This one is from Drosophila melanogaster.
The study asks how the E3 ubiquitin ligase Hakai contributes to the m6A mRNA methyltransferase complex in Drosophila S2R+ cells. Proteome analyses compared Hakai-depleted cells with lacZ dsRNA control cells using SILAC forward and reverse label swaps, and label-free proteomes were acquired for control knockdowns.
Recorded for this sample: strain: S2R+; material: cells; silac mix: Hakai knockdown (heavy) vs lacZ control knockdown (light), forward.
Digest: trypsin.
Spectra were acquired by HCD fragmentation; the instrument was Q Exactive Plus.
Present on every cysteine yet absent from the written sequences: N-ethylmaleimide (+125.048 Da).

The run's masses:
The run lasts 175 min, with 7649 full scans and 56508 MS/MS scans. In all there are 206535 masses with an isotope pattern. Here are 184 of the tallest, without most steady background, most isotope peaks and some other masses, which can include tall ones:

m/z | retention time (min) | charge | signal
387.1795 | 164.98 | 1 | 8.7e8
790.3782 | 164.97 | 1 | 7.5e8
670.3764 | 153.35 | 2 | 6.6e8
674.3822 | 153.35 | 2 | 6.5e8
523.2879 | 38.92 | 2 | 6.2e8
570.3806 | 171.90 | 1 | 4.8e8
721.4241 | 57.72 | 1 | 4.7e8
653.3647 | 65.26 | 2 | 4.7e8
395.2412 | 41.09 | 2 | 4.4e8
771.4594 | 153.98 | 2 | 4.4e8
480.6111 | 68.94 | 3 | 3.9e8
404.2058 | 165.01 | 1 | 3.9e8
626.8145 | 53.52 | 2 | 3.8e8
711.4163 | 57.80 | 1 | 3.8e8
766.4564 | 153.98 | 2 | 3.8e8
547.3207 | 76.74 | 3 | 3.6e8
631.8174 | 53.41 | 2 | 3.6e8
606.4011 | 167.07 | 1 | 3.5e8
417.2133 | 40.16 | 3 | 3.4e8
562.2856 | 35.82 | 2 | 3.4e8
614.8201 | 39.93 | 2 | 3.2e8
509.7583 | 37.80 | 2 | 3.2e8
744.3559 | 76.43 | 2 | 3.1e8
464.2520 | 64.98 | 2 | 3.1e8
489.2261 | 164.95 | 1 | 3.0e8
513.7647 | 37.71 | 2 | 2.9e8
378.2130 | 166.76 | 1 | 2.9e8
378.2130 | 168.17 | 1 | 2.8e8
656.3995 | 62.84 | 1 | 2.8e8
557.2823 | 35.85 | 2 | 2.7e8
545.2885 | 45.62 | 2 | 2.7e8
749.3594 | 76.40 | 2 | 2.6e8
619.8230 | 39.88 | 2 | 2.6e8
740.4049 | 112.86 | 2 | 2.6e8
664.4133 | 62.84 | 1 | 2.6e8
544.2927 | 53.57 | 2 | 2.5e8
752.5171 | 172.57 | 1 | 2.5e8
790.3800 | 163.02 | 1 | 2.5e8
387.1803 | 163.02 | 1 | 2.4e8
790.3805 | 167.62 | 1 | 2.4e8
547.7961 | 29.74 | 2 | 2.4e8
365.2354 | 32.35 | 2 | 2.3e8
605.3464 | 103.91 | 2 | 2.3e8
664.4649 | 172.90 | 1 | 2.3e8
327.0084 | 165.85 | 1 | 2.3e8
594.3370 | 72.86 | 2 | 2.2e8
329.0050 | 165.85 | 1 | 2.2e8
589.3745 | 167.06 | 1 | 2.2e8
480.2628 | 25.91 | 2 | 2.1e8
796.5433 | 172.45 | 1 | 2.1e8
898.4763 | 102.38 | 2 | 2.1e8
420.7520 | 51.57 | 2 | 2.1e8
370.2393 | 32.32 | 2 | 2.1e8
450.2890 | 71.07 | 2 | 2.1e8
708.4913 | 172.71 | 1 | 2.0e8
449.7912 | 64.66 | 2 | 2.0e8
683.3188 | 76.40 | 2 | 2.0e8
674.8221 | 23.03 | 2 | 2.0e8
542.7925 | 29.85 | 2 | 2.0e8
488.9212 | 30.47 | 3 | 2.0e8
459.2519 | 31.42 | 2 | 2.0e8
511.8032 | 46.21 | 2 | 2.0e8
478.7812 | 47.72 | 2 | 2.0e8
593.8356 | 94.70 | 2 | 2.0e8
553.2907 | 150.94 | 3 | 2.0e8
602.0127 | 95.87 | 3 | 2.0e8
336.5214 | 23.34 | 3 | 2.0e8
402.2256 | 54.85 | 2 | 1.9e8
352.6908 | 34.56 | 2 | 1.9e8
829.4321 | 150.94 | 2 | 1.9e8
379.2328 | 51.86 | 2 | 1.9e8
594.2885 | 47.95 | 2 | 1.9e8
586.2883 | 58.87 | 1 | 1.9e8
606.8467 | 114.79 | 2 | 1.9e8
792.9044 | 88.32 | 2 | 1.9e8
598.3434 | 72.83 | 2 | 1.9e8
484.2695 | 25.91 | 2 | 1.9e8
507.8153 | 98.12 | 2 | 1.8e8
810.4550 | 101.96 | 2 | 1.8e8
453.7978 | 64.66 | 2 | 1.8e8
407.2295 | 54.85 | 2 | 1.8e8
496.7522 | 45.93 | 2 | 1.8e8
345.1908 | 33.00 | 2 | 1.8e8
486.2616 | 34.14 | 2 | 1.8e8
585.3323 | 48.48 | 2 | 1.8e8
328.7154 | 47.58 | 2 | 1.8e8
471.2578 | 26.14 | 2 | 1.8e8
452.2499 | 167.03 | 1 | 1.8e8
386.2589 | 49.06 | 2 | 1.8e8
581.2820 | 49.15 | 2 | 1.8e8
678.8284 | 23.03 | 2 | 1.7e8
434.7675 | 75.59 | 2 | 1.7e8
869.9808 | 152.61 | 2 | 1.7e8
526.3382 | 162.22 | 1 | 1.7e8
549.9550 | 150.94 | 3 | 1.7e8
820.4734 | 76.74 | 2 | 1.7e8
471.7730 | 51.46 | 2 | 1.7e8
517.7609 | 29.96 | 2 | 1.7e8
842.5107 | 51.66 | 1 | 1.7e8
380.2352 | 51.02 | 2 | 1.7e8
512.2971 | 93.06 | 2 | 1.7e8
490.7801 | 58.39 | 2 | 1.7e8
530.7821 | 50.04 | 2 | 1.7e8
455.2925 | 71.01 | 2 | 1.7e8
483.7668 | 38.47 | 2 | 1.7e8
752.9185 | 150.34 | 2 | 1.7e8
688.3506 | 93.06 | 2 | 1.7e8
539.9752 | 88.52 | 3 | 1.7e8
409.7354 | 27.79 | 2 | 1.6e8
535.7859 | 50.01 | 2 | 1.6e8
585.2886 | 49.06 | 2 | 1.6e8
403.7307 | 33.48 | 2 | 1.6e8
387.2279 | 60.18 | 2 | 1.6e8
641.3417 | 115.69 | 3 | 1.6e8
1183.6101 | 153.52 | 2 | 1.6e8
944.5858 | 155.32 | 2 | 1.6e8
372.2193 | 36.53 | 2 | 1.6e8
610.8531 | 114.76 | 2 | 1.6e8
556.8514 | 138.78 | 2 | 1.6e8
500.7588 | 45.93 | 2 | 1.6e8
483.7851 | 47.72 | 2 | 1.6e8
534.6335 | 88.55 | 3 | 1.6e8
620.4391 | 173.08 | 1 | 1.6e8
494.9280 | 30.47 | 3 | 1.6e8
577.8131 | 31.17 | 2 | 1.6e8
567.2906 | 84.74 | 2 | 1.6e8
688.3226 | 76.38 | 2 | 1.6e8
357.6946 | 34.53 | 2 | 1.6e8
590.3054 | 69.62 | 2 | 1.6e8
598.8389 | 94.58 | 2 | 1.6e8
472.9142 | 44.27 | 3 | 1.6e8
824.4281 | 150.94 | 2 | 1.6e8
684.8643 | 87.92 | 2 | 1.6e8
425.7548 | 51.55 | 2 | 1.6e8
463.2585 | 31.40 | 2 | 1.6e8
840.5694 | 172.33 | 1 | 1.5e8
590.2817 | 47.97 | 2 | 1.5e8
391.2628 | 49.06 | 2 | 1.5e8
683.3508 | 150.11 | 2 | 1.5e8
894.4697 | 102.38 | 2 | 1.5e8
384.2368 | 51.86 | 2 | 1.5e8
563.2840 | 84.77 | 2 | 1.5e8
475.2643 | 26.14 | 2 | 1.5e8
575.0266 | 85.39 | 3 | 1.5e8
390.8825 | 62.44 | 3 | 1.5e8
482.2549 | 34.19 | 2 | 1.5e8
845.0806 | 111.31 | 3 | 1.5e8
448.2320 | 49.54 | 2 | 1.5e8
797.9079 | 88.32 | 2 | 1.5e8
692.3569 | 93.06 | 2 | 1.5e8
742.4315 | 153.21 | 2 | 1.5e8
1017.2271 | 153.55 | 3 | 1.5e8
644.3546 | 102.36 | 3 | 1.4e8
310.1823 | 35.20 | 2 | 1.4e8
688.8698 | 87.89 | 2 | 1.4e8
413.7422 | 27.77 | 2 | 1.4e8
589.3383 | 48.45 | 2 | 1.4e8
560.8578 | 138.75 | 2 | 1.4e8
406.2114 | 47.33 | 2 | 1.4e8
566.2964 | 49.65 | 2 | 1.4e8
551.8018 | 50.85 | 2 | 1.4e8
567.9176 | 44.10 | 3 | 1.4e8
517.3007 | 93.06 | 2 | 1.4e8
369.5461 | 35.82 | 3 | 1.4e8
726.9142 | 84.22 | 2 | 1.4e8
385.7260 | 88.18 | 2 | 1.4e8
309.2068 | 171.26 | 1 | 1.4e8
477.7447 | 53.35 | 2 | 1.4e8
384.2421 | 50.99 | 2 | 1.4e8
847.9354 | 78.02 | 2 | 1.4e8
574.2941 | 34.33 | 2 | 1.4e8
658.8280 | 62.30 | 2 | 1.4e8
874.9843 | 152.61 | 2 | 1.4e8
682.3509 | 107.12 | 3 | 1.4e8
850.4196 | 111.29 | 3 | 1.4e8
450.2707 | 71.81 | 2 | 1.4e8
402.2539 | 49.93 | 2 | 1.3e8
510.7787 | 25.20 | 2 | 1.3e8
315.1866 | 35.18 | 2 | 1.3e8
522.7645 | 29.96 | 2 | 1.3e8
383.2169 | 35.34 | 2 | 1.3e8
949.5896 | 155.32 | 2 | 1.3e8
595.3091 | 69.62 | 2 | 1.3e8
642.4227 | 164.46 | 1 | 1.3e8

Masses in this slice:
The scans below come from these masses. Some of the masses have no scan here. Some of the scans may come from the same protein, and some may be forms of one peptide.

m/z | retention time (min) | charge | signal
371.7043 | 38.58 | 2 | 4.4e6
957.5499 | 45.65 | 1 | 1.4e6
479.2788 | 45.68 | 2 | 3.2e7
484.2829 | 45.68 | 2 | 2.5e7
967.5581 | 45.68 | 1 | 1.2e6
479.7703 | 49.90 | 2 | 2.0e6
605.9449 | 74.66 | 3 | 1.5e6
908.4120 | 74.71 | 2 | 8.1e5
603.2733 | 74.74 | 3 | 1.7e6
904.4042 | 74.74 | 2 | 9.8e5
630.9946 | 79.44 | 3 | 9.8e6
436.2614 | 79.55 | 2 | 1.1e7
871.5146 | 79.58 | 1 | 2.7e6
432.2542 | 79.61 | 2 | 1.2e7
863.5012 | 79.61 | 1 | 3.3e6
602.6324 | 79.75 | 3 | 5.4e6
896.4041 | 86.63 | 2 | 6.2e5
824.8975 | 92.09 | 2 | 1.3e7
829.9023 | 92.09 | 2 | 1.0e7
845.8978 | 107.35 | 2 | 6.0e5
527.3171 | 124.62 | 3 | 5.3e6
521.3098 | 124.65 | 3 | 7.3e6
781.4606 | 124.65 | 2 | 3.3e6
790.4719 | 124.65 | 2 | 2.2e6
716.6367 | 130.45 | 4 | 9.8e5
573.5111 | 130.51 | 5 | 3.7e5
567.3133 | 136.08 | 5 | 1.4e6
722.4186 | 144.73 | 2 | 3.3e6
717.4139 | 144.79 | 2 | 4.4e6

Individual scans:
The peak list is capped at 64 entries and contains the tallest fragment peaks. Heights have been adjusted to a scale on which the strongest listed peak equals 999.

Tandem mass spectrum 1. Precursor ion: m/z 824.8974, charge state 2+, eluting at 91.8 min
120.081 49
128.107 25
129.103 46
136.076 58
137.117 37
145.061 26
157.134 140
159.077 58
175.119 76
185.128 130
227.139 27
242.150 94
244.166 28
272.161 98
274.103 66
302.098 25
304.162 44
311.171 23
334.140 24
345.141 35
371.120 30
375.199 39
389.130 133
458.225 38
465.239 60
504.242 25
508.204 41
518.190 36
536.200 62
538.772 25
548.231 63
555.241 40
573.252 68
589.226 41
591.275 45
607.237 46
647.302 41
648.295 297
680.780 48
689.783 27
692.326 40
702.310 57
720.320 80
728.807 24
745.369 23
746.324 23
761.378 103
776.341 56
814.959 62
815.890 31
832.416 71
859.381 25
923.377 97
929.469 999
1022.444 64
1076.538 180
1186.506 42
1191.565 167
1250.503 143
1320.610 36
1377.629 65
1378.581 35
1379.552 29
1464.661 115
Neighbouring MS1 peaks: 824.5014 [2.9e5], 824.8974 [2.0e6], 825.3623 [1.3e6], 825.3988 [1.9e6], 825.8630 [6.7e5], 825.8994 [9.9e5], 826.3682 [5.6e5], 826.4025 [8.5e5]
Peak identities: 175.119 is y1; 304.162 is y2; 375.199 is y3; 504.242 is y4; 591.275 is y5; 648.295 is y6; 761.378 is y7; 832.416 is y8; 929.469 is y9; 465.239 is y9++; 1076.538 is y10; 538.772 is y10++; 1191.565 is y11; 1320.610 is y12; 1377.629 is y13; 1464.661 is y14; 185.128 is b2; 272.161 is b3; 458.225 is b5; 573.252 is b6; 720.320 is b7; 311.171 is b4-H2O; 555.241 is b6-H2O; 702.310 is b7-H2O; 157.134 is a2; 244.166 is a3; 692.326 is a7; 815.890 is parent-H2O++; 145.061 is internal SG; 242.150 is internal ALG; 274.103 is internal SGE; 302.098 is internal GED; 345.141 is internal GSEA; 389.130 is internal SGED; 120.081 is F immonium
Hits:
- ALSGEDFPALGSEAER (prob. 99%)
From: Ligatin (eIF2D, Q9GU72)
Further peaks fit a co-eluting peptide: SALQCVM[+15.9949]EVDEER/2 at m/z 825.37, with 159.077 is b2; 548.231 is y4; 647.302 is y5; 776.341 is y6; 923.377 is y7; 1022.444 is y8; 1250.503 is y9

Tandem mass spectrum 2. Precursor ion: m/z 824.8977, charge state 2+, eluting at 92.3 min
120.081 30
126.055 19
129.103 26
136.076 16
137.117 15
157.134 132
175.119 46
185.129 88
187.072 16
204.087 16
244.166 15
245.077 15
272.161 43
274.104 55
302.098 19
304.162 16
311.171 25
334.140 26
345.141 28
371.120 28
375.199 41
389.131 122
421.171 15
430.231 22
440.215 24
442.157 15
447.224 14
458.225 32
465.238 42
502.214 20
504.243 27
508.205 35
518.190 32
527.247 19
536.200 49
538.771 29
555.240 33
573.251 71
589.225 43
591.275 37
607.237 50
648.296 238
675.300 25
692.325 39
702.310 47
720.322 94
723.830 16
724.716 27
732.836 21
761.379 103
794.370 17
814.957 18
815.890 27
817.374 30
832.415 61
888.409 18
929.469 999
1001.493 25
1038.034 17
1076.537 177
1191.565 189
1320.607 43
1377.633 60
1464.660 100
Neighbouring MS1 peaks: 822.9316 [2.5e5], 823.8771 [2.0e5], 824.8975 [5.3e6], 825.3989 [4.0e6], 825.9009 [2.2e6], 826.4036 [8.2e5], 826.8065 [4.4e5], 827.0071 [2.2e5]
Same precursor as scan 1 and at about the same time. Recurring here: scan 1's y9, y9++, y10, y10++, y11, y12, y13 and y14.
Peak identities: 175.119 is y1; 304.162 is y2; 375.199 is y3; 504.243 is y4; 591.275 is y5; 648.296 is y6; 761.379 is y7; 832.415 is y8; 929.469 is y9; 465.238 is y9++; 1076.537 is y10; 538.771 is y10++; 1191.565 is y11; 1320.607 is y12; 1377.633 is y13; 1464.660 is y14; 732.836 is y14++; 185.129 is b2; 272.161 is b3; 458.225 is b5; 573.251 is b6; 720.322 is b7; 817.374 is b8; 888.409 is b9; 1001.493 is b10; 723.830 is y14-H2O++; 311.171 is b4-H2O; 440.215 is b5-H2O; 555.240 is b6-H2O; 702.310 is b7-H2O; 157.134 is a2; 244.166 is a3; 430.231 is a5; 692.325 is a7; 815.890 is parent-H2O++; 187.072 is internal GE; 245.077 is internal ED; 274.104 is internal SGE; 302.098 is internal GED; 345.141 is internal GSEA; 389.131 is internal SGED; 120.081 is F immonium
Hits:
- ALSGEDFPALGSEAER (prob. 99%)
From: Ligatin (eIF2D, Q9GU72)

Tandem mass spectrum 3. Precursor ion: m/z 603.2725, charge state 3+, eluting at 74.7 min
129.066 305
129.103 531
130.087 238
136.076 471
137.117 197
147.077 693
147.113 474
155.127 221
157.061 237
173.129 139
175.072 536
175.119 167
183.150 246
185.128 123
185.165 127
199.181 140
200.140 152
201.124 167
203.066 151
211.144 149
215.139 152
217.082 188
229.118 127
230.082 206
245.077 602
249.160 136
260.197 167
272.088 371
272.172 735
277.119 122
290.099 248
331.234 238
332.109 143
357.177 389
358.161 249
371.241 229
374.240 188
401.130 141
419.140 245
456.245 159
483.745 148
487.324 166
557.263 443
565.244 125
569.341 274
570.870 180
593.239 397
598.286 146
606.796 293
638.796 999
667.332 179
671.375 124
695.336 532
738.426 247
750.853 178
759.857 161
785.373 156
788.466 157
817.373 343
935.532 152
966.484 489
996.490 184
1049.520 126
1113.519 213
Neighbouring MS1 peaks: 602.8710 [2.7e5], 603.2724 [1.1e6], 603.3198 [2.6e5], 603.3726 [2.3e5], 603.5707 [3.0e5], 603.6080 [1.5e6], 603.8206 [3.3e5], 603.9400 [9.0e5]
Peak identities: 147.113 is y1; 260.197 is y2; 331.234 is y3; 487.324 is y5; 738.426 is y8; 966.484 is y9; 483.745 is y9++; 1113.519 is y10; 557.263 is y10++; 638.796 is y11++; 695.336 is y12++; 759.857 is y13++; 817.373 is y14++; 175.072 is b2; 290.099 is b3; 419.140 is b4; 129.103 is y1-H2O; 130.087 is y1-NH3; 1049.520 is y10-CH4SO; 606.796 is y11-CH4SO++; 750.853 is y13-H2O++; 785.373 is y14-CH4SO++; 157.061 is b2-H2O; 272.088 is b3-H2O; 401.130 is b4-H2O; 147.077 is a2; 185.128 is internal AI; 203.066 is internal SD; 217.082 is internal DE-CO; 245.077 is internal DE; 332.109 is internal SDE; 358.161 is internal DEL; 136.076 is Y immonium
Hits:
- SSDELYM[+15.9949]CGGHGVAIK (prob. 99%)
From: Ligatin (eIF2D, Q9GU72)

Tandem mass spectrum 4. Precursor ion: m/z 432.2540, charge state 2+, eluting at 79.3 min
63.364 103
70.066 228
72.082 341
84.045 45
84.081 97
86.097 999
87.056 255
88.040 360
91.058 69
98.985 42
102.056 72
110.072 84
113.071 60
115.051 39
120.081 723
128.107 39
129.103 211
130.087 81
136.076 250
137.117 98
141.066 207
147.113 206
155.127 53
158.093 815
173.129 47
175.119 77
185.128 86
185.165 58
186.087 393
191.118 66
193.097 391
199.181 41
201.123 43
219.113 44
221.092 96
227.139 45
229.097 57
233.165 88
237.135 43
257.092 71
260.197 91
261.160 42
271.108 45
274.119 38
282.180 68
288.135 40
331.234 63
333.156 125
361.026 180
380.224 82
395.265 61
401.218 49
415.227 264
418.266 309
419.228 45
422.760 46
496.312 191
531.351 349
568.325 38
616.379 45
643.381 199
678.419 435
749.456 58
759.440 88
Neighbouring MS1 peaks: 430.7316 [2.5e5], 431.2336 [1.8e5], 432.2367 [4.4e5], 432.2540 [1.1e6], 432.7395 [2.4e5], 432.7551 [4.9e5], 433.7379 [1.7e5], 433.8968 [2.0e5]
Peak identities: 147.113 is y1; 260.197 is y2; 331.234 is y3; 418.266 is y4; 531.351 is y5; 678.419 is y6; 749.456 is y7; 186.087 is b2; 333.156 is b3; 129.103 is y1-H2O; 130.087 is y1-NH3; 201.123 is y4-NH3++; 87.056 is a1; 158.093 is a2; 185.128 is internal AL; 191.118 is internal AF-CO; 219.113 is internal AF; 233.165 is internal FL-CO; 261.160 is internal FL; 419.228 is internal AFLS; 84.081 is K-NH3 immonium; 86.097 is L/I immonium; 120.081 is F immonium
Hits:
- NAFLSALK (prob. 99%)
From: Ligatin (eIF2D, Q9GU72)

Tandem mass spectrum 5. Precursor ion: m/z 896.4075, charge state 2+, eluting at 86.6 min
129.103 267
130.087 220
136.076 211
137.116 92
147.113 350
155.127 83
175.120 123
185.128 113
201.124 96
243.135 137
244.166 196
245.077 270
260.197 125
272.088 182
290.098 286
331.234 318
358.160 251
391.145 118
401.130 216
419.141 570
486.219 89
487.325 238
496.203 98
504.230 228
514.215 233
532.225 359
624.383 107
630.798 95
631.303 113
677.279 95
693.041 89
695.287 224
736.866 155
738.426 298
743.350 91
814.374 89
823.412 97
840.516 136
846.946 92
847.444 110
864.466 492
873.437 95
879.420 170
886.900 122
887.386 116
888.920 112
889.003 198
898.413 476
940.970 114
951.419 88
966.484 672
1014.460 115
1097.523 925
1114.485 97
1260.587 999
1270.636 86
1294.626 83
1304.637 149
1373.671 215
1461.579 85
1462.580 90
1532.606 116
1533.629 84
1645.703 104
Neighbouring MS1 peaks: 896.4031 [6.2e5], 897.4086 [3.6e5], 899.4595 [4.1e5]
Compared with scan 3, this peptide measures about 16.00 Da lighter. The peaks in common include that scan's b3, b4, y1, y2, y3, y5, y8 and y9. Moved by the same mass, divided by the ion's charge: scan 3's y10 to 1097.523, y11++ to 630.798.
Peak identities: 147.113 is y1; 260.197 is y2; 331.234 is y3; 487.325 is y5; 624.383 is y6; 738.426 is y8; 966.484 is y9; 1097.523 is y10; 1260.587 is y11; 630.798 is y11++; 1373.671 is y12; 290.098 is b3; 419.141 is b4; 532.225 is b5; 695.287 is b6; 1461.579 is b13; 1532.606 is b14; 1645.703 is b15; 129.103 is y1-H2O; 130.087 is y1-NH3; 743.350 is y13-NH3++; 272.088 is b3-H2O; 401.130 is b4-H2O; 514.215 is b5-H2O; 677.279 is b6-H2O; 391.145 is a4; 504.230 is a5; 185.128 is internal AI; 243.135 is internal EL; 245.077 is internal DE; 358.160 is internal DEL; 136.076 is Y immonium; 631.303 is y11++ 13C; 1462.580 is b13 13C
Hits:
- SSDELYMCGGHGVAIK (prob. 99%)
From: Ligatin (eIF2D, Q9GU72)

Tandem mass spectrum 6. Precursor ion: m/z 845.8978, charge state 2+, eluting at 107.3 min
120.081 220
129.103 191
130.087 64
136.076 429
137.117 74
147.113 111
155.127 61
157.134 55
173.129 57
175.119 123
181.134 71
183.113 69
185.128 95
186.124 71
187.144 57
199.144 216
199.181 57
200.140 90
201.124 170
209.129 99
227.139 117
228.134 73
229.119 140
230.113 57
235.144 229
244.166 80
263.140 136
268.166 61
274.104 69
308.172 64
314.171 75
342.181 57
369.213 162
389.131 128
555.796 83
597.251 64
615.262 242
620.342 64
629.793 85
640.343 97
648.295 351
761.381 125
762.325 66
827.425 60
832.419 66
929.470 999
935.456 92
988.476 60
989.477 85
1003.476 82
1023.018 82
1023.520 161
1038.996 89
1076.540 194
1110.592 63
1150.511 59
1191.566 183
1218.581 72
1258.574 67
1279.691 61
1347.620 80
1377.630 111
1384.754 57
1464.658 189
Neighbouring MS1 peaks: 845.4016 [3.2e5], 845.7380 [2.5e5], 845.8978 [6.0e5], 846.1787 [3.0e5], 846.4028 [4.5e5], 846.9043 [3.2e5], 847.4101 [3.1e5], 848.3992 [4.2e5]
Against scan 2, this peptide measures about 42.00 Da heavier. The peaks in common include scan 2's y6, y7, y8, y9, y10, y11, y13 and y14. Shifted by that mass: scan 2's b6 to 615.262, b7 to 762.325.
Peak identities: 175.119 is y1; 648.295 is y6; 761.381 is y7; 832.419 is y8; 929.470 is y9; 1076.540 is y10; 1191.566 is y11; 1377.630 is y13; 1464.658 is y14; 227.139 is b2; 314.171 is b3; 615.262 is b6; 762.325 is b7; 209.129 is b2-H2O; 597.251 is b6-H2O; 199.144 is a2; 157.134 is internal AL-CO; 173.129 is internal LS-CO; 183.113 is internal LS-H2O; 185.128 is internal AL; 201.124 is internal LS; 274.104 is internal SGE; 389.131 is internal SGED; 120.081 is F immonium
Hits:
- [+42.0106]-ALSGEDFPALGSEAER (prob. 80%)
- other (prob. 20%)
From: Ligatin (eIF2D, Q9GU72), if the peptide is right

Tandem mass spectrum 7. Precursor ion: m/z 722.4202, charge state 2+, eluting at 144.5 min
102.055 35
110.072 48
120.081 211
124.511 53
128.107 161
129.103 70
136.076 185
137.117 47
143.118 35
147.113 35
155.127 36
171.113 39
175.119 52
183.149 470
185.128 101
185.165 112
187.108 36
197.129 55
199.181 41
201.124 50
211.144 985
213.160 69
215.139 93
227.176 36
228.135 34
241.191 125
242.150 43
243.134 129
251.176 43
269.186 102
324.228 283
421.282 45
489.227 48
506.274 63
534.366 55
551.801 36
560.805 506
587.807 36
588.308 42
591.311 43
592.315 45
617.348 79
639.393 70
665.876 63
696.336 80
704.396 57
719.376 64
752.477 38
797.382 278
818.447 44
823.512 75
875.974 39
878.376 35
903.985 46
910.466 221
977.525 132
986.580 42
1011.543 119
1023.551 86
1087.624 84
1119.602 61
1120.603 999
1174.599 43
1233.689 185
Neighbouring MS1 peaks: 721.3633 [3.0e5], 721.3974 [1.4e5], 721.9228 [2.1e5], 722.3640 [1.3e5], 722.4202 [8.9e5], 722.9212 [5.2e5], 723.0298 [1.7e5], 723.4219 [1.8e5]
Peak identities: 185.128 is y1; 696.336 is y5; 797.382 is y6; 910.466 is y7; 1023.551 is y8; 1120.603 is y9; 560.805 is y9++; 1233.689 is y10; 617.348 is y10++; 665.876 is y11++; 211.144 is b2; 324.228 is b3; 421.282 is b4; 534.366 is b5; 551.801 is y9-H2O++; 183.149 is a2; 197.129 is internal LT-H2O; 199.181 is internal LL-CO; 215.139 is internal LT; 227.176 is internal LL; 120.081 is F immonium; 136.076 is Y immonium
Hits:
- LPLPLLTSNFYR[+10.0083] (prob. 99%)
From: Ligatin (eIF2D, Q9GU72)

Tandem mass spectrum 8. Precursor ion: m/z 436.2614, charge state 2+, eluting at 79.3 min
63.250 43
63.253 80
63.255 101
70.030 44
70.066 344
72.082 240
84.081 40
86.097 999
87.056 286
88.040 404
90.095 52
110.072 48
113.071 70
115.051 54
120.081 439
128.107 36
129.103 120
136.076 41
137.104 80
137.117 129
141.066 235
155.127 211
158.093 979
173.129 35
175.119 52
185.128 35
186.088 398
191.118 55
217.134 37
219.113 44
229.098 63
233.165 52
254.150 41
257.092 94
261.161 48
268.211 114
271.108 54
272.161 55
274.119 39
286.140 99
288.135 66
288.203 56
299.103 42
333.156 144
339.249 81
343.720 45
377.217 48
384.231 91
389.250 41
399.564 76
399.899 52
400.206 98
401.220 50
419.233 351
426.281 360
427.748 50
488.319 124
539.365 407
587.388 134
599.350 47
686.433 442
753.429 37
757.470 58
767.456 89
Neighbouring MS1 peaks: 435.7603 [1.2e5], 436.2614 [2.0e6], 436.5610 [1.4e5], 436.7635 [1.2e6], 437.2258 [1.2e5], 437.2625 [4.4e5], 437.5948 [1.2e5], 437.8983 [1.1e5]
Compared with scan 4, this peptide measures about 8.01 Da heavier. The peaks in common include scan 4's b2 and b3. Shifted by that mass: that scan's y1 to 155.127, y2 to 268.211, y3 to 339.249, y4 to 426.281, y5 to 539.365.
Peak identities: 155.127 is y1; 268.211 is y2; 339.249 is y3; 426.281 is y4; 539.365 is y5; 686.433 is y6; 343.720 is y6++; 757.470 is y7; 186.088 is b2; 333.156 is b3; 137.117 is y1-H2O; 87.056 is a1; 158.093 is a2; 427.748 is parent-NH3++; 185.128 is internal AL; 191.118 is internal AF-CO; 219.113 is internal AF; 233.165 is internal FL-CO; 254.150 is internal LSA-H2O; 261.161 is internal FL; 272.161 is internal LSA; 86.097 is L/I immonium; 120.081 is F immonium
Hits:
- NAFLSALK[+8.0142] (prob. 99%)
From: Ligatin (eIF2D, Q9GU72)

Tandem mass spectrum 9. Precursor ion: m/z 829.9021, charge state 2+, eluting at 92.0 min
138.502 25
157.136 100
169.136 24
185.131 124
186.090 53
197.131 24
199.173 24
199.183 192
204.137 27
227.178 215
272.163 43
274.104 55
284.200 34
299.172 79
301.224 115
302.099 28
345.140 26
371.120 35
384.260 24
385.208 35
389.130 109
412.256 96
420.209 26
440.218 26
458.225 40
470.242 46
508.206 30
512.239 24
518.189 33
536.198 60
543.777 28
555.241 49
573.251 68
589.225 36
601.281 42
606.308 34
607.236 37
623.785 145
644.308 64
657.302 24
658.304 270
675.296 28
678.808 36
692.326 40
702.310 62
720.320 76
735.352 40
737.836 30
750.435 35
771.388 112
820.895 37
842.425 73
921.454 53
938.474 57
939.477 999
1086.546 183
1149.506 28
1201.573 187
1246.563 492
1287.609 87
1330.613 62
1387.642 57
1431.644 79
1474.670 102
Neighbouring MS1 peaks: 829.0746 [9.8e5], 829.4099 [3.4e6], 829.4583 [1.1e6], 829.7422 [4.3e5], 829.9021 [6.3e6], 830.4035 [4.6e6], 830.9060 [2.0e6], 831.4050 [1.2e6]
Compared with scan 2, the neutral mass is about 10.01 Da heavier. The peaks in common include that scan's b2, b3, b5, b6 and b7. Shifted by that mass: scan 2's y3 to 385.208, y5 to 601.281, y6 to 658.304, y7 to 771.388, y8 to 842.425.
Peak identities: 385.208 is y3; 601.281 is y5; 658.304 is y6; 771.388 is y7; 842.425 is y8; 939.477 is y9; 470.242 is y9++; 1086.546 is y10; 543.777 is y10++; 1201.573 is y11; 1330.613 is y12; 1387.642 is y13; 737.836 is y14++; 185.131 is b2; 272.163 is b3; 458.225 is b5; 573.251 is b6; 720.320 is b7; 1474.670 is b15; 657.302 is y12-NH3++; 440.218 is b5-H2O; 555.241 is b6-H2O; 702.310 is b7-H2O; 157.136 is a2; 692.326 is a7; 820.895 is parent-H2O++; 274.104 is internal SGE; 302.099 is internal GED; 345.140 is internal GSEA; 389.130 is internal SGED
Hits:
- ALSGEDFPALGSEAER[+10.0083] (prob. 99%)
From: Ligatin (eIF2D, Q9GU72)

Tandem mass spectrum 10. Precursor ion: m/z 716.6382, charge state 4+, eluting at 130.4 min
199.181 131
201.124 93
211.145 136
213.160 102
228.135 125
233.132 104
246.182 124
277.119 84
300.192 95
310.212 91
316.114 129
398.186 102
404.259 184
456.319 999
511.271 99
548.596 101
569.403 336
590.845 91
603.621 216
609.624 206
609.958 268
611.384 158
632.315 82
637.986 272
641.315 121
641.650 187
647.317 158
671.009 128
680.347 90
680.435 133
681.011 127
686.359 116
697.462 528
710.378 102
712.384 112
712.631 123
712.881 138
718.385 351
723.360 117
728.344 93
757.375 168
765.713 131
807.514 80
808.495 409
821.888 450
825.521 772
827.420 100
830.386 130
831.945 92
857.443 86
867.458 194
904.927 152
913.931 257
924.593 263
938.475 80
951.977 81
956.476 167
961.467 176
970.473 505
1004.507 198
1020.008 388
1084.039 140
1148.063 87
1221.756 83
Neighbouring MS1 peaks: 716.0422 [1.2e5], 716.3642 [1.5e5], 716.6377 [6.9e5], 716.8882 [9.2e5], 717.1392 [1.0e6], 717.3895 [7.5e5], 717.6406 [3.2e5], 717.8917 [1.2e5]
Peak identities: 246.182 is y2; 456.319 is y4; 569.403 is y5; 697.462 is y6; 825.521 is y7; 924.593 is y8; 1221.756 is y11; 611.384 is y11++; 398.186 is b3; 511.271 is b4; 830.386 is b7; 757.375 is b12++; 821.888 is b13++; 913.931 is b15++; 609.624 is b15+++; 970.473 is b16++; 647.317 is b16+++; 1020.008 is b17++; 680.347 is b17+++; 1084.039 is b18++; 1148.063 is b19++; 765.713 is b19+++; 680.435 is y6-NH3; 808.495 is y7-NH3; 904.927 is b15-H2O++; 961.467 is b16-H2O++; 233.132 is a2; 712.384 is parent-NH3++++; 201.124 is internal SL; 211.145 is internal IP; 213.160 is internal LV; 228.135 is internal VQ; 300.192 is internal SLV; 310.212 is internal PLV; 609.958 is b15+++ 13C; 712.631 is parent-NH3++++ 13C; 712.881 is parent-NH3++++ 13C2
Hits:
- M[+15.9949]LHLFGDKLW[+31.9898]SHEPSLVQQIPLVK (prob. 80%)
- other (prob. 20%)
From: Ligatin (eIF2D, Q9GU72), if the peptide is right

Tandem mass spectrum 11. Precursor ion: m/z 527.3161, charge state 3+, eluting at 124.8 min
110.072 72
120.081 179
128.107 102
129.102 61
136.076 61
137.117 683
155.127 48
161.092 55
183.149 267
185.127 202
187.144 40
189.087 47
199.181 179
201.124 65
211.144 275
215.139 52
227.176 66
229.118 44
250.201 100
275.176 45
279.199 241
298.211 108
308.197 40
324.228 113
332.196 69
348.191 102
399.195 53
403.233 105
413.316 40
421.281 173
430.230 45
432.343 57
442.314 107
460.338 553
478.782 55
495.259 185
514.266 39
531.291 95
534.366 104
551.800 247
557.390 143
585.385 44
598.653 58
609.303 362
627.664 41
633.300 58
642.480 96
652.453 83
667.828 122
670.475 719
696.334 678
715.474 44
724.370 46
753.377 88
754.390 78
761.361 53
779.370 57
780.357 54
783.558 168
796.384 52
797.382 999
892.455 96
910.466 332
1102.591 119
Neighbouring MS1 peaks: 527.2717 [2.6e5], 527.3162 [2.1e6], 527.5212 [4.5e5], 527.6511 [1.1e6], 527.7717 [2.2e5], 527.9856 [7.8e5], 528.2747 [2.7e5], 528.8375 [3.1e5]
Compared with scan 7, the neutral mass is about 136.10 Da heavier. Shared peaks include scan 7's y1, y5, y6 and y7. Shifted by that mass: scan 7's b3 to 460.338 (b4 here), b4 to 557.390 (b5 here), b5 to 670.475 (b6 here).
Peak identities: 185.127 is y1; 348.191 is y2; 495.259 is y3; 609.303 is y4; 696.334 is y5; 797.382 is y6; 399.195 is y6++; 910.466 is y7; 250.201 is b2; 460.338 is b4; 557.390 is b5; 279.199 is b5++; 670.475 is b6; 783.558 is b7; 779.370 is y6-H2O; 780.357 is y6-NH3; 892.455 is y7-H2O; 1102.591 is y9-H2O; 551.800 is y9-H2O++; 432.343 is a4; 642.480 is a6; 161.092 is internal TS-CO; 183.149 is internal LP-CO; 187.144 is internal LT-CO; 189.087 is internal TS; 199.181 is internal LL-CO; 211.144 is internal LP; 215.139 is internal LT; 227.176 is internal LL; 308.197 is internal PLP; 324.228 is internal LPL; 421.281 is internal LPLP; 534.366 is internal PLPLL; 120.081 is F immonium; 136.076 is Y immonium
Hits:
- K[+8.0142]LPLPLLTSNFYR[+10.0083] (prob. 99%)
From: Ligatin (eIF2D, Q9GU72)

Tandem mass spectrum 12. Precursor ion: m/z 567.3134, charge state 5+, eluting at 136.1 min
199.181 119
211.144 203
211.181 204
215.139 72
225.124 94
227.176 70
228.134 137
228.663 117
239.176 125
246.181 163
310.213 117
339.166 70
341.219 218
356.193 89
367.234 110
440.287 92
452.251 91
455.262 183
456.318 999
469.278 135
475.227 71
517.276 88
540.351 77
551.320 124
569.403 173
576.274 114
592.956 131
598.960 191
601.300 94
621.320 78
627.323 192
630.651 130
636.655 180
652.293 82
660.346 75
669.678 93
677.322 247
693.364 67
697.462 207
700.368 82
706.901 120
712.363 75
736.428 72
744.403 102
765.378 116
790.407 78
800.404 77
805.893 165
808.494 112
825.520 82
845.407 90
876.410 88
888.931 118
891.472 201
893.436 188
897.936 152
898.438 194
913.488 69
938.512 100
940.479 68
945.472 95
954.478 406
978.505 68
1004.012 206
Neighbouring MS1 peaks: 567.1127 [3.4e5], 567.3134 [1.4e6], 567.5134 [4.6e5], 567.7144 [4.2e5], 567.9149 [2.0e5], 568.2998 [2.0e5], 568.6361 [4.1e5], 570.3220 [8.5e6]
Peak identities: 246.181 is y2; 456.318 is y4; 228.663 is y4++; 569.403 is y5; 697.462 is y6; 825.520 is y7; 805.893 is b13++; 897.936 is b15++; 598.960 is b15+++; 954.478 is b16++; 636.655 is b16+++; 1004.012 is b17++; 669.678 is b17+++; 712.363 is b18+++; 808.494 is y7-NH3; 940.479 is b8-H2O; 845.407 is b14-H2O++; 888.931 is b15-H2O++; 945.472 is b16-H2O++; 211.144 is internal IP; 228.134 is internal VQ; 310.213 is internal PLV; 341.219 is internal LVQ; 356.193 is internal VQQ; 469.278 is internal LVQQ; 898.438 is b15++ 13C
Hits:
- M[+15.9949]LHLFGDKLWSHEPSLVQQIPLVK at M+1 (prob. 60%)
- MLHLFGDKLW[+15.9949]SHEPSLVQQIPLVK at M+1 (prob. 25%)
The site of the modification is ambiguous.
From: Ligatin (eIF2D, Q9GU72)

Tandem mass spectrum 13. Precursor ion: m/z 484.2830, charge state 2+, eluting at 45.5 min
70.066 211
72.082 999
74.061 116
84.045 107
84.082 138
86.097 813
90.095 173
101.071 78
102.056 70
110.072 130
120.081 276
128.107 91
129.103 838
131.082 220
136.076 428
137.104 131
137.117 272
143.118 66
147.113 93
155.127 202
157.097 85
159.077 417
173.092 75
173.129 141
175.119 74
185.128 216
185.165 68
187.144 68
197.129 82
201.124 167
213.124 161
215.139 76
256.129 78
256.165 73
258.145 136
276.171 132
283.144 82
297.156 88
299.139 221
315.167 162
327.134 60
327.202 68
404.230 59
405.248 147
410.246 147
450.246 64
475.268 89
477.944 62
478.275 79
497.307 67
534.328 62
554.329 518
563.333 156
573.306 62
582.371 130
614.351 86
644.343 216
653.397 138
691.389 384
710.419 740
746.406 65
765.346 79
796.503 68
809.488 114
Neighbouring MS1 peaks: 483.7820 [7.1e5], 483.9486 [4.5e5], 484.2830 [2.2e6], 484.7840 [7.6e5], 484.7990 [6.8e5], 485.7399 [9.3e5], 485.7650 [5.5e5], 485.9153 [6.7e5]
Peak identities: 185.128 is y1; 256.165 is y2; 497.307 is y4; 554.329 is y5; 653.397 is y6; 327.202 is y6++; 710.419 is y7; 809.488 is y8; 405.248 is y8++; 159.077 is b2; 258.145 is b3; 315.167 is b4; 297.156 is b4-H2O; 131.082 is a2; 129.103 is internal VG-CO; 157.097 is internal VG; 72.082 is V immonium; 84.045 is Q-NH3 immonium; 86.097 is L/I immonium; 101.071 is Q immonium
Hits:
- SAVGVGQLAR[+10.0083] (prob. 99%)
From: Ligatin (eIF2D, Q9GU72)

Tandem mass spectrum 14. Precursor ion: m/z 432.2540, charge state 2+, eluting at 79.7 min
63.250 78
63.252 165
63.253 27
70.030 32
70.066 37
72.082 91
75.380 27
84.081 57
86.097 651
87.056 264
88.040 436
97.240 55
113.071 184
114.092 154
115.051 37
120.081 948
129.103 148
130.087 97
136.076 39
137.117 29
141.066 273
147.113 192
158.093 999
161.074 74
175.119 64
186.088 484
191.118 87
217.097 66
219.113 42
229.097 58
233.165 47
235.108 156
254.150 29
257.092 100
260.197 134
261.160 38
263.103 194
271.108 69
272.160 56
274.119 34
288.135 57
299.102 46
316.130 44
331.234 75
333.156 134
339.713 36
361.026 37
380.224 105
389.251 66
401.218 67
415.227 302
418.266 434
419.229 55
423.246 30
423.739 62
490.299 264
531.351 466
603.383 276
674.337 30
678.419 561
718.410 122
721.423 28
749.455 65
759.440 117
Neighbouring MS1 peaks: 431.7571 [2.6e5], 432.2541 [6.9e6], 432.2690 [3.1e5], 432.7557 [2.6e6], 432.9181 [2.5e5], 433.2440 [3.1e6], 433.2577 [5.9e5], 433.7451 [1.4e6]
Same precursor as scan 4 and at about the same time. The peaks in common include scan 4's b3, y1, y2, y3, y4, y5, y6 and y7.
Peak identities: 147.113 is y1; 260.197 is y2; 331.234 is y3; 418.266 is y4; 531.351 is y5; 678.419 is y6; 339.713 is y6++; 749.455 is y7; 186.088 is b2; 333.156 is b3; 129.103 is y1-H2O; 130.087 is y1-NH3; 316.130 is b3-NH3; 87.056 is a1; 158.093 is a2; 423.246 is parent-H2O++; 423.739 is parent-NH3++; 191.118 is internal AF-CO; 219.113 is internal AF; 233.165 is internal FL-CO; 254.150 is internal LSA-H2O; 261.160 is internal FL; 272.160 is internal LSA; 419.229 is internal AFLS; 84.081 is K-NH3 immonium; 86.097 is L/I immonium; 120.081 is F immonium
Hits:
- NAFLSALK (prob. 99%)
From: Ligatin (eIF2D, Q9GU72)

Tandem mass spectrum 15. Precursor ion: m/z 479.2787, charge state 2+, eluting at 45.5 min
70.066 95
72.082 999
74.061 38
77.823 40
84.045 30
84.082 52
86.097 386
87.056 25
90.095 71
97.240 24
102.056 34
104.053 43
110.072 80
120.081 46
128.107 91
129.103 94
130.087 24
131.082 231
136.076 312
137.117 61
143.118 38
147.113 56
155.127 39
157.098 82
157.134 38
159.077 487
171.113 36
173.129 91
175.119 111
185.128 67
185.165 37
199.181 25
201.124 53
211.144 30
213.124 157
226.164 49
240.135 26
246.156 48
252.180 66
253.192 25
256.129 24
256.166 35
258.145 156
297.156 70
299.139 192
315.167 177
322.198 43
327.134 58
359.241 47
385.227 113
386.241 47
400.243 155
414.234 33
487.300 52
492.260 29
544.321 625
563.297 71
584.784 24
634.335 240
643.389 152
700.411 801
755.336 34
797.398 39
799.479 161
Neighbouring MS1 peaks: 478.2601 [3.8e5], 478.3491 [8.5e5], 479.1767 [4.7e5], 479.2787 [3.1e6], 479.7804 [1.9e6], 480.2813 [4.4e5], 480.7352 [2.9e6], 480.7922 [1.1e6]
Compared with scan 13, this peptide measures about 10.01 Da lighter. The peaks in common include scan 13's b2, b3 and b4. Shifted by that mass: that scan's y1 to 175.119, y2 to 246.156, y4 to 487.300, y5 to 544.321, y6 to 643.389.
Peak identities: 175.119 is y1; 246.156 is y2; 359.241 is y3; 487.300 is y4; 544.321 is y5; 643.389 is y6; 322.198 is y6++; 700.411 is y7; 799.479 is y8; 400.243 is y8++; 159.077 is b2; 258.145 is b3; 315.167 is b4; 414.234 is b5; 240.135 is b3-H2O; 297.156 is b4-H2O; 131.082 is a2; 386.241 is a5; 129.103 is internal VG-CO; 143.118 is internal AV-CO; 157.098 is internal VG; 157.134 is internal LA-CO; 171.113 is internal AV; 185.128 is internal LA; 256.166 is internal VGV; 72.082 is V immonium; 84.045 is Q-NH3 immonium; 86.097 is L/I immonium
Hits:
- SAVGVGQLAR (prob. 99%)
From: Ligatin (eIF2D, Q9GU72)

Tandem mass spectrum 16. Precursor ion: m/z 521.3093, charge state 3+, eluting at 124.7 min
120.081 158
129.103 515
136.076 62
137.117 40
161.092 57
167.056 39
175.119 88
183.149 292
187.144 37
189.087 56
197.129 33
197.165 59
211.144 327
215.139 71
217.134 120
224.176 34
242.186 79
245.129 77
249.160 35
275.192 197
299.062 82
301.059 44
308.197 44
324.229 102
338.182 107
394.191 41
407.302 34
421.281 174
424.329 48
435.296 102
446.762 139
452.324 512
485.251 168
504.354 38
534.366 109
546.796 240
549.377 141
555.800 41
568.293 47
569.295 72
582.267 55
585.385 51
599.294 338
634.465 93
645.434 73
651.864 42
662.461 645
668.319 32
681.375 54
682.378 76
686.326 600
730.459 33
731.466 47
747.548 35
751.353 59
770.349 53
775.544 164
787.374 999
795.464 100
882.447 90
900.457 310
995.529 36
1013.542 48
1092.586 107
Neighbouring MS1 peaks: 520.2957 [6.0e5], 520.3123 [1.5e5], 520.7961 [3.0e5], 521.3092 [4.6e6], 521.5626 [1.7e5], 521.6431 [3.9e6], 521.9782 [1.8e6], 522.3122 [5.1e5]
Peak identities: 175.119 is y1; 338.182 is y2; 485.251 is y3; 599.294 is y4; 686.326 is y5; 787.374 is y6; 394.191 is y6++; 900.457 is y7; 1013.542 is y8; 555.800 is y9++; 242.186 is b2; 452.324 is b4; 549.377 is b5; 275.192 is b5++; 662.461 is b6; 775.544 is b7; 582.267 is y4-NH3; 668.319 is y5-H2O; 770.349 is y6-NH3; 882.447 is y7-H2O; 995.529 is y8-H2O; 1092.586 is y9-H2O; 546.796 is y9-H2O++; 651.864 is y11-H2O++; 224.176 is b2-H2O; 435.296 is b4-NH3; 645.434 is b6-NH3; 424.329 is a4; 634.465 is a6; 747.548 is a7; 161.092 is internal TS-CO; 183.149 is internal LP-CO; 187.144 is internal LT-CO; 189.087 is internal TS; 197.129 is internal LT-H2O; 211.144 is internal LP; 215.139 is internal LT; 308.197 is internal PLP; 324.229 is internal LPL; 421.281 is internal LPLP; 534.366 is internal PLPLL; 120.081 is F immonium; 136.076 is Y immonium
Hits:
- KLPLPLLTSNFYR (prob. 99%)
From: Ligatin (eIF2D, Q9GU72)

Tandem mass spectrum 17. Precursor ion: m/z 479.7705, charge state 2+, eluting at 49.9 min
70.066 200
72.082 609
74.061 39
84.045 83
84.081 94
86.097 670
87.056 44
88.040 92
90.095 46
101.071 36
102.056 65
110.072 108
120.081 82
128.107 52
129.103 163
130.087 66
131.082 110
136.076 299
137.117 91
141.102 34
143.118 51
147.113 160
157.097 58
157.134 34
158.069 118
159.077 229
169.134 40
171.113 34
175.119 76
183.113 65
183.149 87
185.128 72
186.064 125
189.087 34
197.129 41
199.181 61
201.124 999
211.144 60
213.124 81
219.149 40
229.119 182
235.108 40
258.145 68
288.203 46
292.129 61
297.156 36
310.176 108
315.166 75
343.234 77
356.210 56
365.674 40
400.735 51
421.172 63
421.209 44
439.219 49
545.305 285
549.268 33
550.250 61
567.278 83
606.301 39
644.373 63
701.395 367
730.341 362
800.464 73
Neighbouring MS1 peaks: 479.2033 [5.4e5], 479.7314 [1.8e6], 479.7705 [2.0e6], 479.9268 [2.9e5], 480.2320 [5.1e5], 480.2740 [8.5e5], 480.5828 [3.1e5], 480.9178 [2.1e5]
Against scan 15, the neutral mass is about 0.98 Da heavier. Recurring here: that scan's b2, b3, b4 and y1. Moved by the same mass, divided by the ion's charge: scan 15's y5 to 545.305, y6 to 644.373, y7 to 701.395, y8 to 800.464, y8++ to 400.735.
Peak identities: 175.119 is y1; 545.305 is y5; 644.373 is y6; 701.395 is y7; 800.464 is y8; 400.735 is y8++; 159.077 is b2; 258.145 is b3; 315.166 is b4; 297.156 is b4-H2O; 131.082 is a2; 72.082 is V immonium; 86.097 is L/I immonium
Hits:
- SAVGVGQ[+0.9840]LAR (prob. 95%)
From: Ligatin (eIF2D, Q9GU72)

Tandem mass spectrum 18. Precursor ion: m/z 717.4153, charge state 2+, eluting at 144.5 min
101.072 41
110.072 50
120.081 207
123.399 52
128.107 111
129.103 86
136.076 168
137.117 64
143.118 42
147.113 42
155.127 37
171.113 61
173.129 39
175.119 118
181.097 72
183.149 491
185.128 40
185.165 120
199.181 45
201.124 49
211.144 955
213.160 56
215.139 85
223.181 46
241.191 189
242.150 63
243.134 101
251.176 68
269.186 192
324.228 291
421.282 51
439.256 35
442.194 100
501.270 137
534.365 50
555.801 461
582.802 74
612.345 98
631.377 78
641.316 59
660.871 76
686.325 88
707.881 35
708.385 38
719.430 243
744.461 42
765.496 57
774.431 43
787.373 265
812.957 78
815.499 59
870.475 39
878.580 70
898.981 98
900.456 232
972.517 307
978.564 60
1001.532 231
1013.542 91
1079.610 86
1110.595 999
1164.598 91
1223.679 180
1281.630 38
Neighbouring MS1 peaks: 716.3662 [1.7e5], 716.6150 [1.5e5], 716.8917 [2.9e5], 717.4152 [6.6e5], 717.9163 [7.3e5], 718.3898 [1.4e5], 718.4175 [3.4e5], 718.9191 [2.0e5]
Relative to scan 7, the neutral mass is about 10.01 Da lighter. The peaks in common include scan 7's b2, b3, b4 and b5. Moved by the same mass: scan 7's y1 to 175.119, y5 to 686.325, y6 to 787.373, y7 to 900.456, y8 to 1013.542.
Peak identities: 175.119 is y1; 686.325 is y5; 787.373 is y6; 900.456 is y7; 1013.542 is y8; 1110.595 is y9; 555.801 is y9++; 1223.679 is y10; 612.345 is y10++; 660.871 is y11++; 211.144 is b2; 324.228 is b3; 421.282 is b4; 534.365 is b5; 1079.610 is b10-NH3; 183.149 is a2; 215.139 is internal LT; 120.081 is F immonium; 136.076 is Y immonium
Hits:
- LPLPLLTSNFYR (prob. 99%)
From: Ligatin (eIF2D, Q9GU72)

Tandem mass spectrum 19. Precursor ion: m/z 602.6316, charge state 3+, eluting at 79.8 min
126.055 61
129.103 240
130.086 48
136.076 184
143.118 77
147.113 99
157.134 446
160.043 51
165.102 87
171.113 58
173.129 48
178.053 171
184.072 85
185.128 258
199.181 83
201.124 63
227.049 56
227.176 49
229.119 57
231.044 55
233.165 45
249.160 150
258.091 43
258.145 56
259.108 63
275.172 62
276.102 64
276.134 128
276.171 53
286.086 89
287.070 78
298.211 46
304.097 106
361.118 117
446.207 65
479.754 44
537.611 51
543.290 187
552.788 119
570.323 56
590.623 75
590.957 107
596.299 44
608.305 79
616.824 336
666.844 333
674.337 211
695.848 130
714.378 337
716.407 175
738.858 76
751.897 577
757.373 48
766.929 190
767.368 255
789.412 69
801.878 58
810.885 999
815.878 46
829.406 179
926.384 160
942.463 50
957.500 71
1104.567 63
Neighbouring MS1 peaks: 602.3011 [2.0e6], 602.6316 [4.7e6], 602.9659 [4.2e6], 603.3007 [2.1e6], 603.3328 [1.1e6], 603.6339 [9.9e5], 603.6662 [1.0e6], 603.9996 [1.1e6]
Peak identities: 543.290 is y10++; 616.824 is y11++; 674.337 is y12++; 738.858 is y13++; 767.368 is y14++; 810.885 is y15++; 185.128 is b2; 608.305 is y11-NH3++; 801.878 is y15-H2O++; 157.134 is a2; 596.299 is parent-H2O+++; 258.145 is internal LSG
Hits:
- ALSGEDFPALGSEAERR at M+1 (prob. 90%)
From: Ligatin (eIF2D, Q9GU72)

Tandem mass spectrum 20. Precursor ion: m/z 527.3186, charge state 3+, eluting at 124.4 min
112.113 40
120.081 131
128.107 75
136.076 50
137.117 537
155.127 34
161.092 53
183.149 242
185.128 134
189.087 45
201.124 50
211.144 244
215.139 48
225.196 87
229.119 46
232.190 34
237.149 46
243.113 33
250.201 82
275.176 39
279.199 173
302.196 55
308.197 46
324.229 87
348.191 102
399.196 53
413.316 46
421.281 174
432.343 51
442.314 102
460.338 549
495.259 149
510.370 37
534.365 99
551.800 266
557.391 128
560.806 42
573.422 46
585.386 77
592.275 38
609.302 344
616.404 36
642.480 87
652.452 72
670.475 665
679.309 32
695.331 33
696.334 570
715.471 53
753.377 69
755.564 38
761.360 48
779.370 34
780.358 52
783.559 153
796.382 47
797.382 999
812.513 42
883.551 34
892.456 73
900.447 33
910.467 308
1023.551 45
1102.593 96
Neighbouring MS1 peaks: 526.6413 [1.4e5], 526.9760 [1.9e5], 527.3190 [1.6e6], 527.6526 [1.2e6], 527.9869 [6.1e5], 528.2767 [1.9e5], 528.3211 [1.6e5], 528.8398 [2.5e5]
The same precursor as scan 11 and at about the same time. The peaks in common include that scan's y1, y2, y3, y4, y5, y6, y6++ and y7.
Peak identities: 185.128 is y1; 348.191 is y2; 495.259 is y3; 609.302 is y4; 696.334 is y5; 797.382 is y6; 399.196 is y6++; 910.467 is y7; 1023.551 is y8; 560.806 is y9++; 250.201 is b2; 460.338 is b4; 557.391 is b5; 279.199 is b5++; 670.475 is b6; 783.559 is b7; 592.275 is y4-NH3; 679.309 is y5-NH3; 779.370 is y6-H2O; 780.358 is y6-NH3; 892.456 is y7-H2O; 1102.593 is y9-H2O; 551.800 is y9-H2O++; 232.190 is b2-H2O; 432.343 is a4; 642.480 is a6; 755.564 is a7; 161.092 is internal TS-CO; 183.149 is internal LP-CO; 189.087 is internal TS; 211.144 is internal LP; 215.139 is internal LT; 308.197 is internal PLP; 324.229 is internal LPL; 421.281 is internal LPLP; 534.365 is internal PLPLL; 120.081 is F immonium; 136.076 is Y immonium
Hits:
- K[+8.0142]LPLPLLTSNFYR[+10.0083] (prob. 99%)
From: Ligatin (eIF2D, Q9GU72)

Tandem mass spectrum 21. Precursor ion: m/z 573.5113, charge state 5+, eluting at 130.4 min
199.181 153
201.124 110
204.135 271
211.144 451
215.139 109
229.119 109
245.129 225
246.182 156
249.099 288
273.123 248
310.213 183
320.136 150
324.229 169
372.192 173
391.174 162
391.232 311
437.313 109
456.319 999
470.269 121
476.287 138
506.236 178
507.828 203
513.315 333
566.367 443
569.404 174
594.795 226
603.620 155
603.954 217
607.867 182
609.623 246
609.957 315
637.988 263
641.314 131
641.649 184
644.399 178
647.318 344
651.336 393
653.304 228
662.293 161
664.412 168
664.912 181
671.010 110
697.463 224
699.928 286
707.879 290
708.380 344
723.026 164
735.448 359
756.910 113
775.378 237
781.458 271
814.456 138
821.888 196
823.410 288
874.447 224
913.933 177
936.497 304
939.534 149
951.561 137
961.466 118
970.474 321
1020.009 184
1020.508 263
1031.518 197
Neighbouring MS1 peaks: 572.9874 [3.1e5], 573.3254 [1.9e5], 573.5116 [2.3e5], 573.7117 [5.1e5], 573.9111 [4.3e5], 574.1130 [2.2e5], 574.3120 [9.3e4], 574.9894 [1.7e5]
Peak identities: 246.182 is y2; 456.319 is y4; 569.404 is y5; 697.463 is y6; 821.888 is b13++; 913.933 is b15++; 609.623 is b15+++; 970.474 is b16++; 647.318 is b16+++; 1020.009 is b17++; 723.026 is b18+++; 961.466 is b16-H2O++; 310.213 is internal PLV; 324.229 is internal IPL; 609.957 is b15+++ 13C; 1020.508 is b17++ 13C
Hits:
- M[+15.9949]LHLFGDKLW[+31.9898]SHEPSLVQQIPLVK (prob. 30%)
- other (prob. 70%)
From: Ligatin (eIF2D, Q9GU72), if the peptide is right

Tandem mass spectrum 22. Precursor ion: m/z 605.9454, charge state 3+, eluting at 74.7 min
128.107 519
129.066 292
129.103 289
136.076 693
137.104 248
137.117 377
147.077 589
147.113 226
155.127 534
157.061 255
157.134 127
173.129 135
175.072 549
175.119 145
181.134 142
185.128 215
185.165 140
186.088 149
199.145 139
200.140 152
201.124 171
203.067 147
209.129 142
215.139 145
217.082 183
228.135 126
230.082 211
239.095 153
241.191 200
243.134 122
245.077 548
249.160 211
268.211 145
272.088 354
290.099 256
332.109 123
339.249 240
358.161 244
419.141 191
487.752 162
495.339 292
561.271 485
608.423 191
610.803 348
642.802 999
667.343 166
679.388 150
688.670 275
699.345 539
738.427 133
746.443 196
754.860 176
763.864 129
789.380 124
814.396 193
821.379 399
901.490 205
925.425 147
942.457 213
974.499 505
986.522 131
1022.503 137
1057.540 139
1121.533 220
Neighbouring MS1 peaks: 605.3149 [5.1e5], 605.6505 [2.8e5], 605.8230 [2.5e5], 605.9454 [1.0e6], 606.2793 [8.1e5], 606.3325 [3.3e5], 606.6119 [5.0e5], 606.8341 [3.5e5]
Compared with scan 3, this peptide measures about 8.02 Da heavier. Recurring here: that scan's b2, b3 and b4. Shifted by that mass: scan 3's y1 to 155.127, y2 to 268.211, y3 to 339.249, y5 to 495.339, y8 to 746.443.
Peak identities: 155.127 is y1; 268.211 is y2; 339.249 is y3; 495.339 is y5; 746.443 is y8; 974.499 is y9; 487.752 is y9++; 1121.533 is y10; 561.271 is y10++; 642.802 is y11++; 699.345 is y12++; 763.864 is y13++; 821.379 is y14++; 175.072 is b2; 290.099 is b3; 419.141 is b4; 137.117 is y1-H2O; 1057.540 is y10-CH4SO; 610.803 is y11-CH4SO++; 667.343 is y12-CH4SO++; 754.860 is y13-H2O++; 789.380 is y14-CH4SO++; 157.061 is b2-H2O; 272.088 is b3-H2O; 147.077 is a2; 157.134 is internal AI-CO; 185.128 is internal AI; 203.067 is internal SD; 215.139 is internal EL-CO; 217.082 is internal DE-CO; 228.135 is internal GVA; 243.134 is internal EL; 245.077 is internal DE; 332.109 is internal SDE; 358.161 is internal DEL; 136.076 is Y immonium
Hits:
- SSDELYM[+15.9949]CGGHGVAIK[+8.0142] (prob. 99%)
From: Ligatin (eIF2D, Q9GU72)

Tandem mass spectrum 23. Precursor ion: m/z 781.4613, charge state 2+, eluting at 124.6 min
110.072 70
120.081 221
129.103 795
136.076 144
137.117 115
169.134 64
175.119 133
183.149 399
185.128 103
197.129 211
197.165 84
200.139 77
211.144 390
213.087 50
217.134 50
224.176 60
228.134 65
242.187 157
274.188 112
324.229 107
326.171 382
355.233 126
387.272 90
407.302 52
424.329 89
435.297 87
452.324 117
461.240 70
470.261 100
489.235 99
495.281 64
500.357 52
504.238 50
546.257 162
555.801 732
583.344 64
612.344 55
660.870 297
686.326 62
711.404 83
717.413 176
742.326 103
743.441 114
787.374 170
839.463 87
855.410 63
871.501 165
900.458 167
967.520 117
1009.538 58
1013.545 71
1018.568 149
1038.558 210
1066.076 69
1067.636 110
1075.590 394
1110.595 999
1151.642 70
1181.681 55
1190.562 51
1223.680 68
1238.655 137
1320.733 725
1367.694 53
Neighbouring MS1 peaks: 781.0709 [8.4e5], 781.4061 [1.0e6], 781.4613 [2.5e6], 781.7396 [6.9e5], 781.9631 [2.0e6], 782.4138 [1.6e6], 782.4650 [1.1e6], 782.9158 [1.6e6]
Same neutral mass as scan 16, at another charge and at about the same time. The peaks in common include scan 16's b2, b4, y1, y5, y6, y7, y8 and y9++.
Peak identities: 175.119 is y1; 686.326 is y5; 787.374 is y6; 900.458 is y7; 1013.545 is y8; 1110.595 is y9; 555.801 is y9++; 1223.680 is y10; 612.344 is y10++; 1320.733 is y11; 660.870 is y11++; 717.413 is y12++; 242.187 is b2; 452.324 is b4; 224.176 is b2-H2O; 435.297 is b4-NH3; 424.329 is a4; 183.149 is internal LP-CO; 211.144 is internal LP; 324.229 is internal LPL; 120.081 is F immonium; 136.076 is Y immonium
Hits:
- KLPLPLLTSNFYR (prob. 99%)
From: Ligatin (eIF2D, Q9GU72)

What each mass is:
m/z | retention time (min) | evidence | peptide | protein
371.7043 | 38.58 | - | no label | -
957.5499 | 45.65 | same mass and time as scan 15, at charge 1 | SAVGVGQLAR | eIF2D
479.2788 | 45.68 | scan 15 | SAVGVGQLAR | eIF2D
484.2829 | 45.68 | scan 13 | SAVGVGQLAR[+10.0083] | eIF2D
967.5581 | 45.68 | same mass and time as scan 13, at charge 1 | SAVGVGQLAR[+10.0083] | eIF2D
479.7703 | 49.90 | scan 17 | SAVGVGQ[+0.9840]LAR | eIF2D
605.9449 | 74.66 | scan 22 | SSDELYM[+15.9949]CGGHGVAIK[+8.0142] | eIF2D
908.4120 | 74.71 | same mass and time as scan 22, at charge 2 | SSDELYM[+15.9949]CGGHGVAIK[+8.0142] | eIF2D
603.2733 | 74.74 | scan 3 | SSDELYM[+15.9949]CGGHGVAIK | eIF2D
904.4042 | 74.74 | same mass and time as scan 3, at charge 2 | SSDELYM[+15.9949]CGGHGVAIK | eIF2D
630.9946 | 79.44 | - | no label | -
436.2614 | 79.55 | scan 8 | NAFLSALK[+8.0142] | eIF2D
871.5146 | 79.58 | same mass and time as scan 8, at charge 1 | NAFLSALK[+8.0142] | eIF2D
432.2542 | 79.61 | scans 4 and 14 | NAFLSALK | eIF2D
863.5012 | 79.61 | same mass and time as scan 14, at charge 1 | NAFLSALK | eIF2D
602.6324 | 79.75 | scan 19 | ALSGEDFPALGSEAERR at M+1 | eIF2D
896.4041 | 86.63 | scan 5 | SSDELYMCGGHGVAIK | eIF2D
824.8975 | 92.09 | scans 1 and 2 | ALSGEDFPALGSEAER | eIF2D
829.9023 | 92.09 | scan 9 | ALSGEDFPALGSEAER[+10.0083] | eIF2D
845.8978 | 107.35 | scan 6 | [+42.0106]-ALSGEDFPALGSEAER (uncertain) | eIF2D, if the peptide is right
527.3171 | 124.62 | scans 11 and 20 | K[+8.0142]LPLPLLTSNFYR[+10.0083] | eIF2D
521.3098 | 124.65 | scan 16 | KLPLPLLTSNFYR | eIF2D
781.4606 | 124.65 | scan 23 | KLPLPLLTSNFYR | eIF2D
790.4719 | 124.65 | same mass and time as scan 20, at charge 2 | K[+8.0142]LPLPLLTSNFYR[+10.0083] | eIF2D
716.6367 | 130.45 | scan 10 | M[+15.9949]LHLFGDKLW[+31.9898]SHEPSLVQQIPLVK (uncertain) | eIF2D, if the peptide is right
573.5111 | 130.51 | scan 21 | M[+15.9949]LHLFGDKLW[+31.9898]SHEPSLVQQIPLVK (only a guess) | eIF2D, if the peptide is right
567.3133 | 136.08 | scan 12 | M[+15.9949]LHLFGDKLWSHEPSLVQQIPLVK at M+1 (site uncertain) | eIF2D
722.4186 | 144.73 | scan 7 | LPLPLLTSNFYR[+10.0083] | eIF2D
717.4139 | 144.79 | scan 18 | LPLPLLTSNFYR | eIF2D

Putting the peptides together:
- Scans 1, 2, 3, 4, 5, 7, 8, 9, 11, 12, 13, 14, 15, 16, 17, 18, 19, 20, 22 and 23: 8 peptides of Ligatin (eIF2D, Q9GU72). These scans cover residues 143-192, 195-211, 266-273 and 278-290 of its 563 residues. Scans 6, 10 and 21 may belong here too.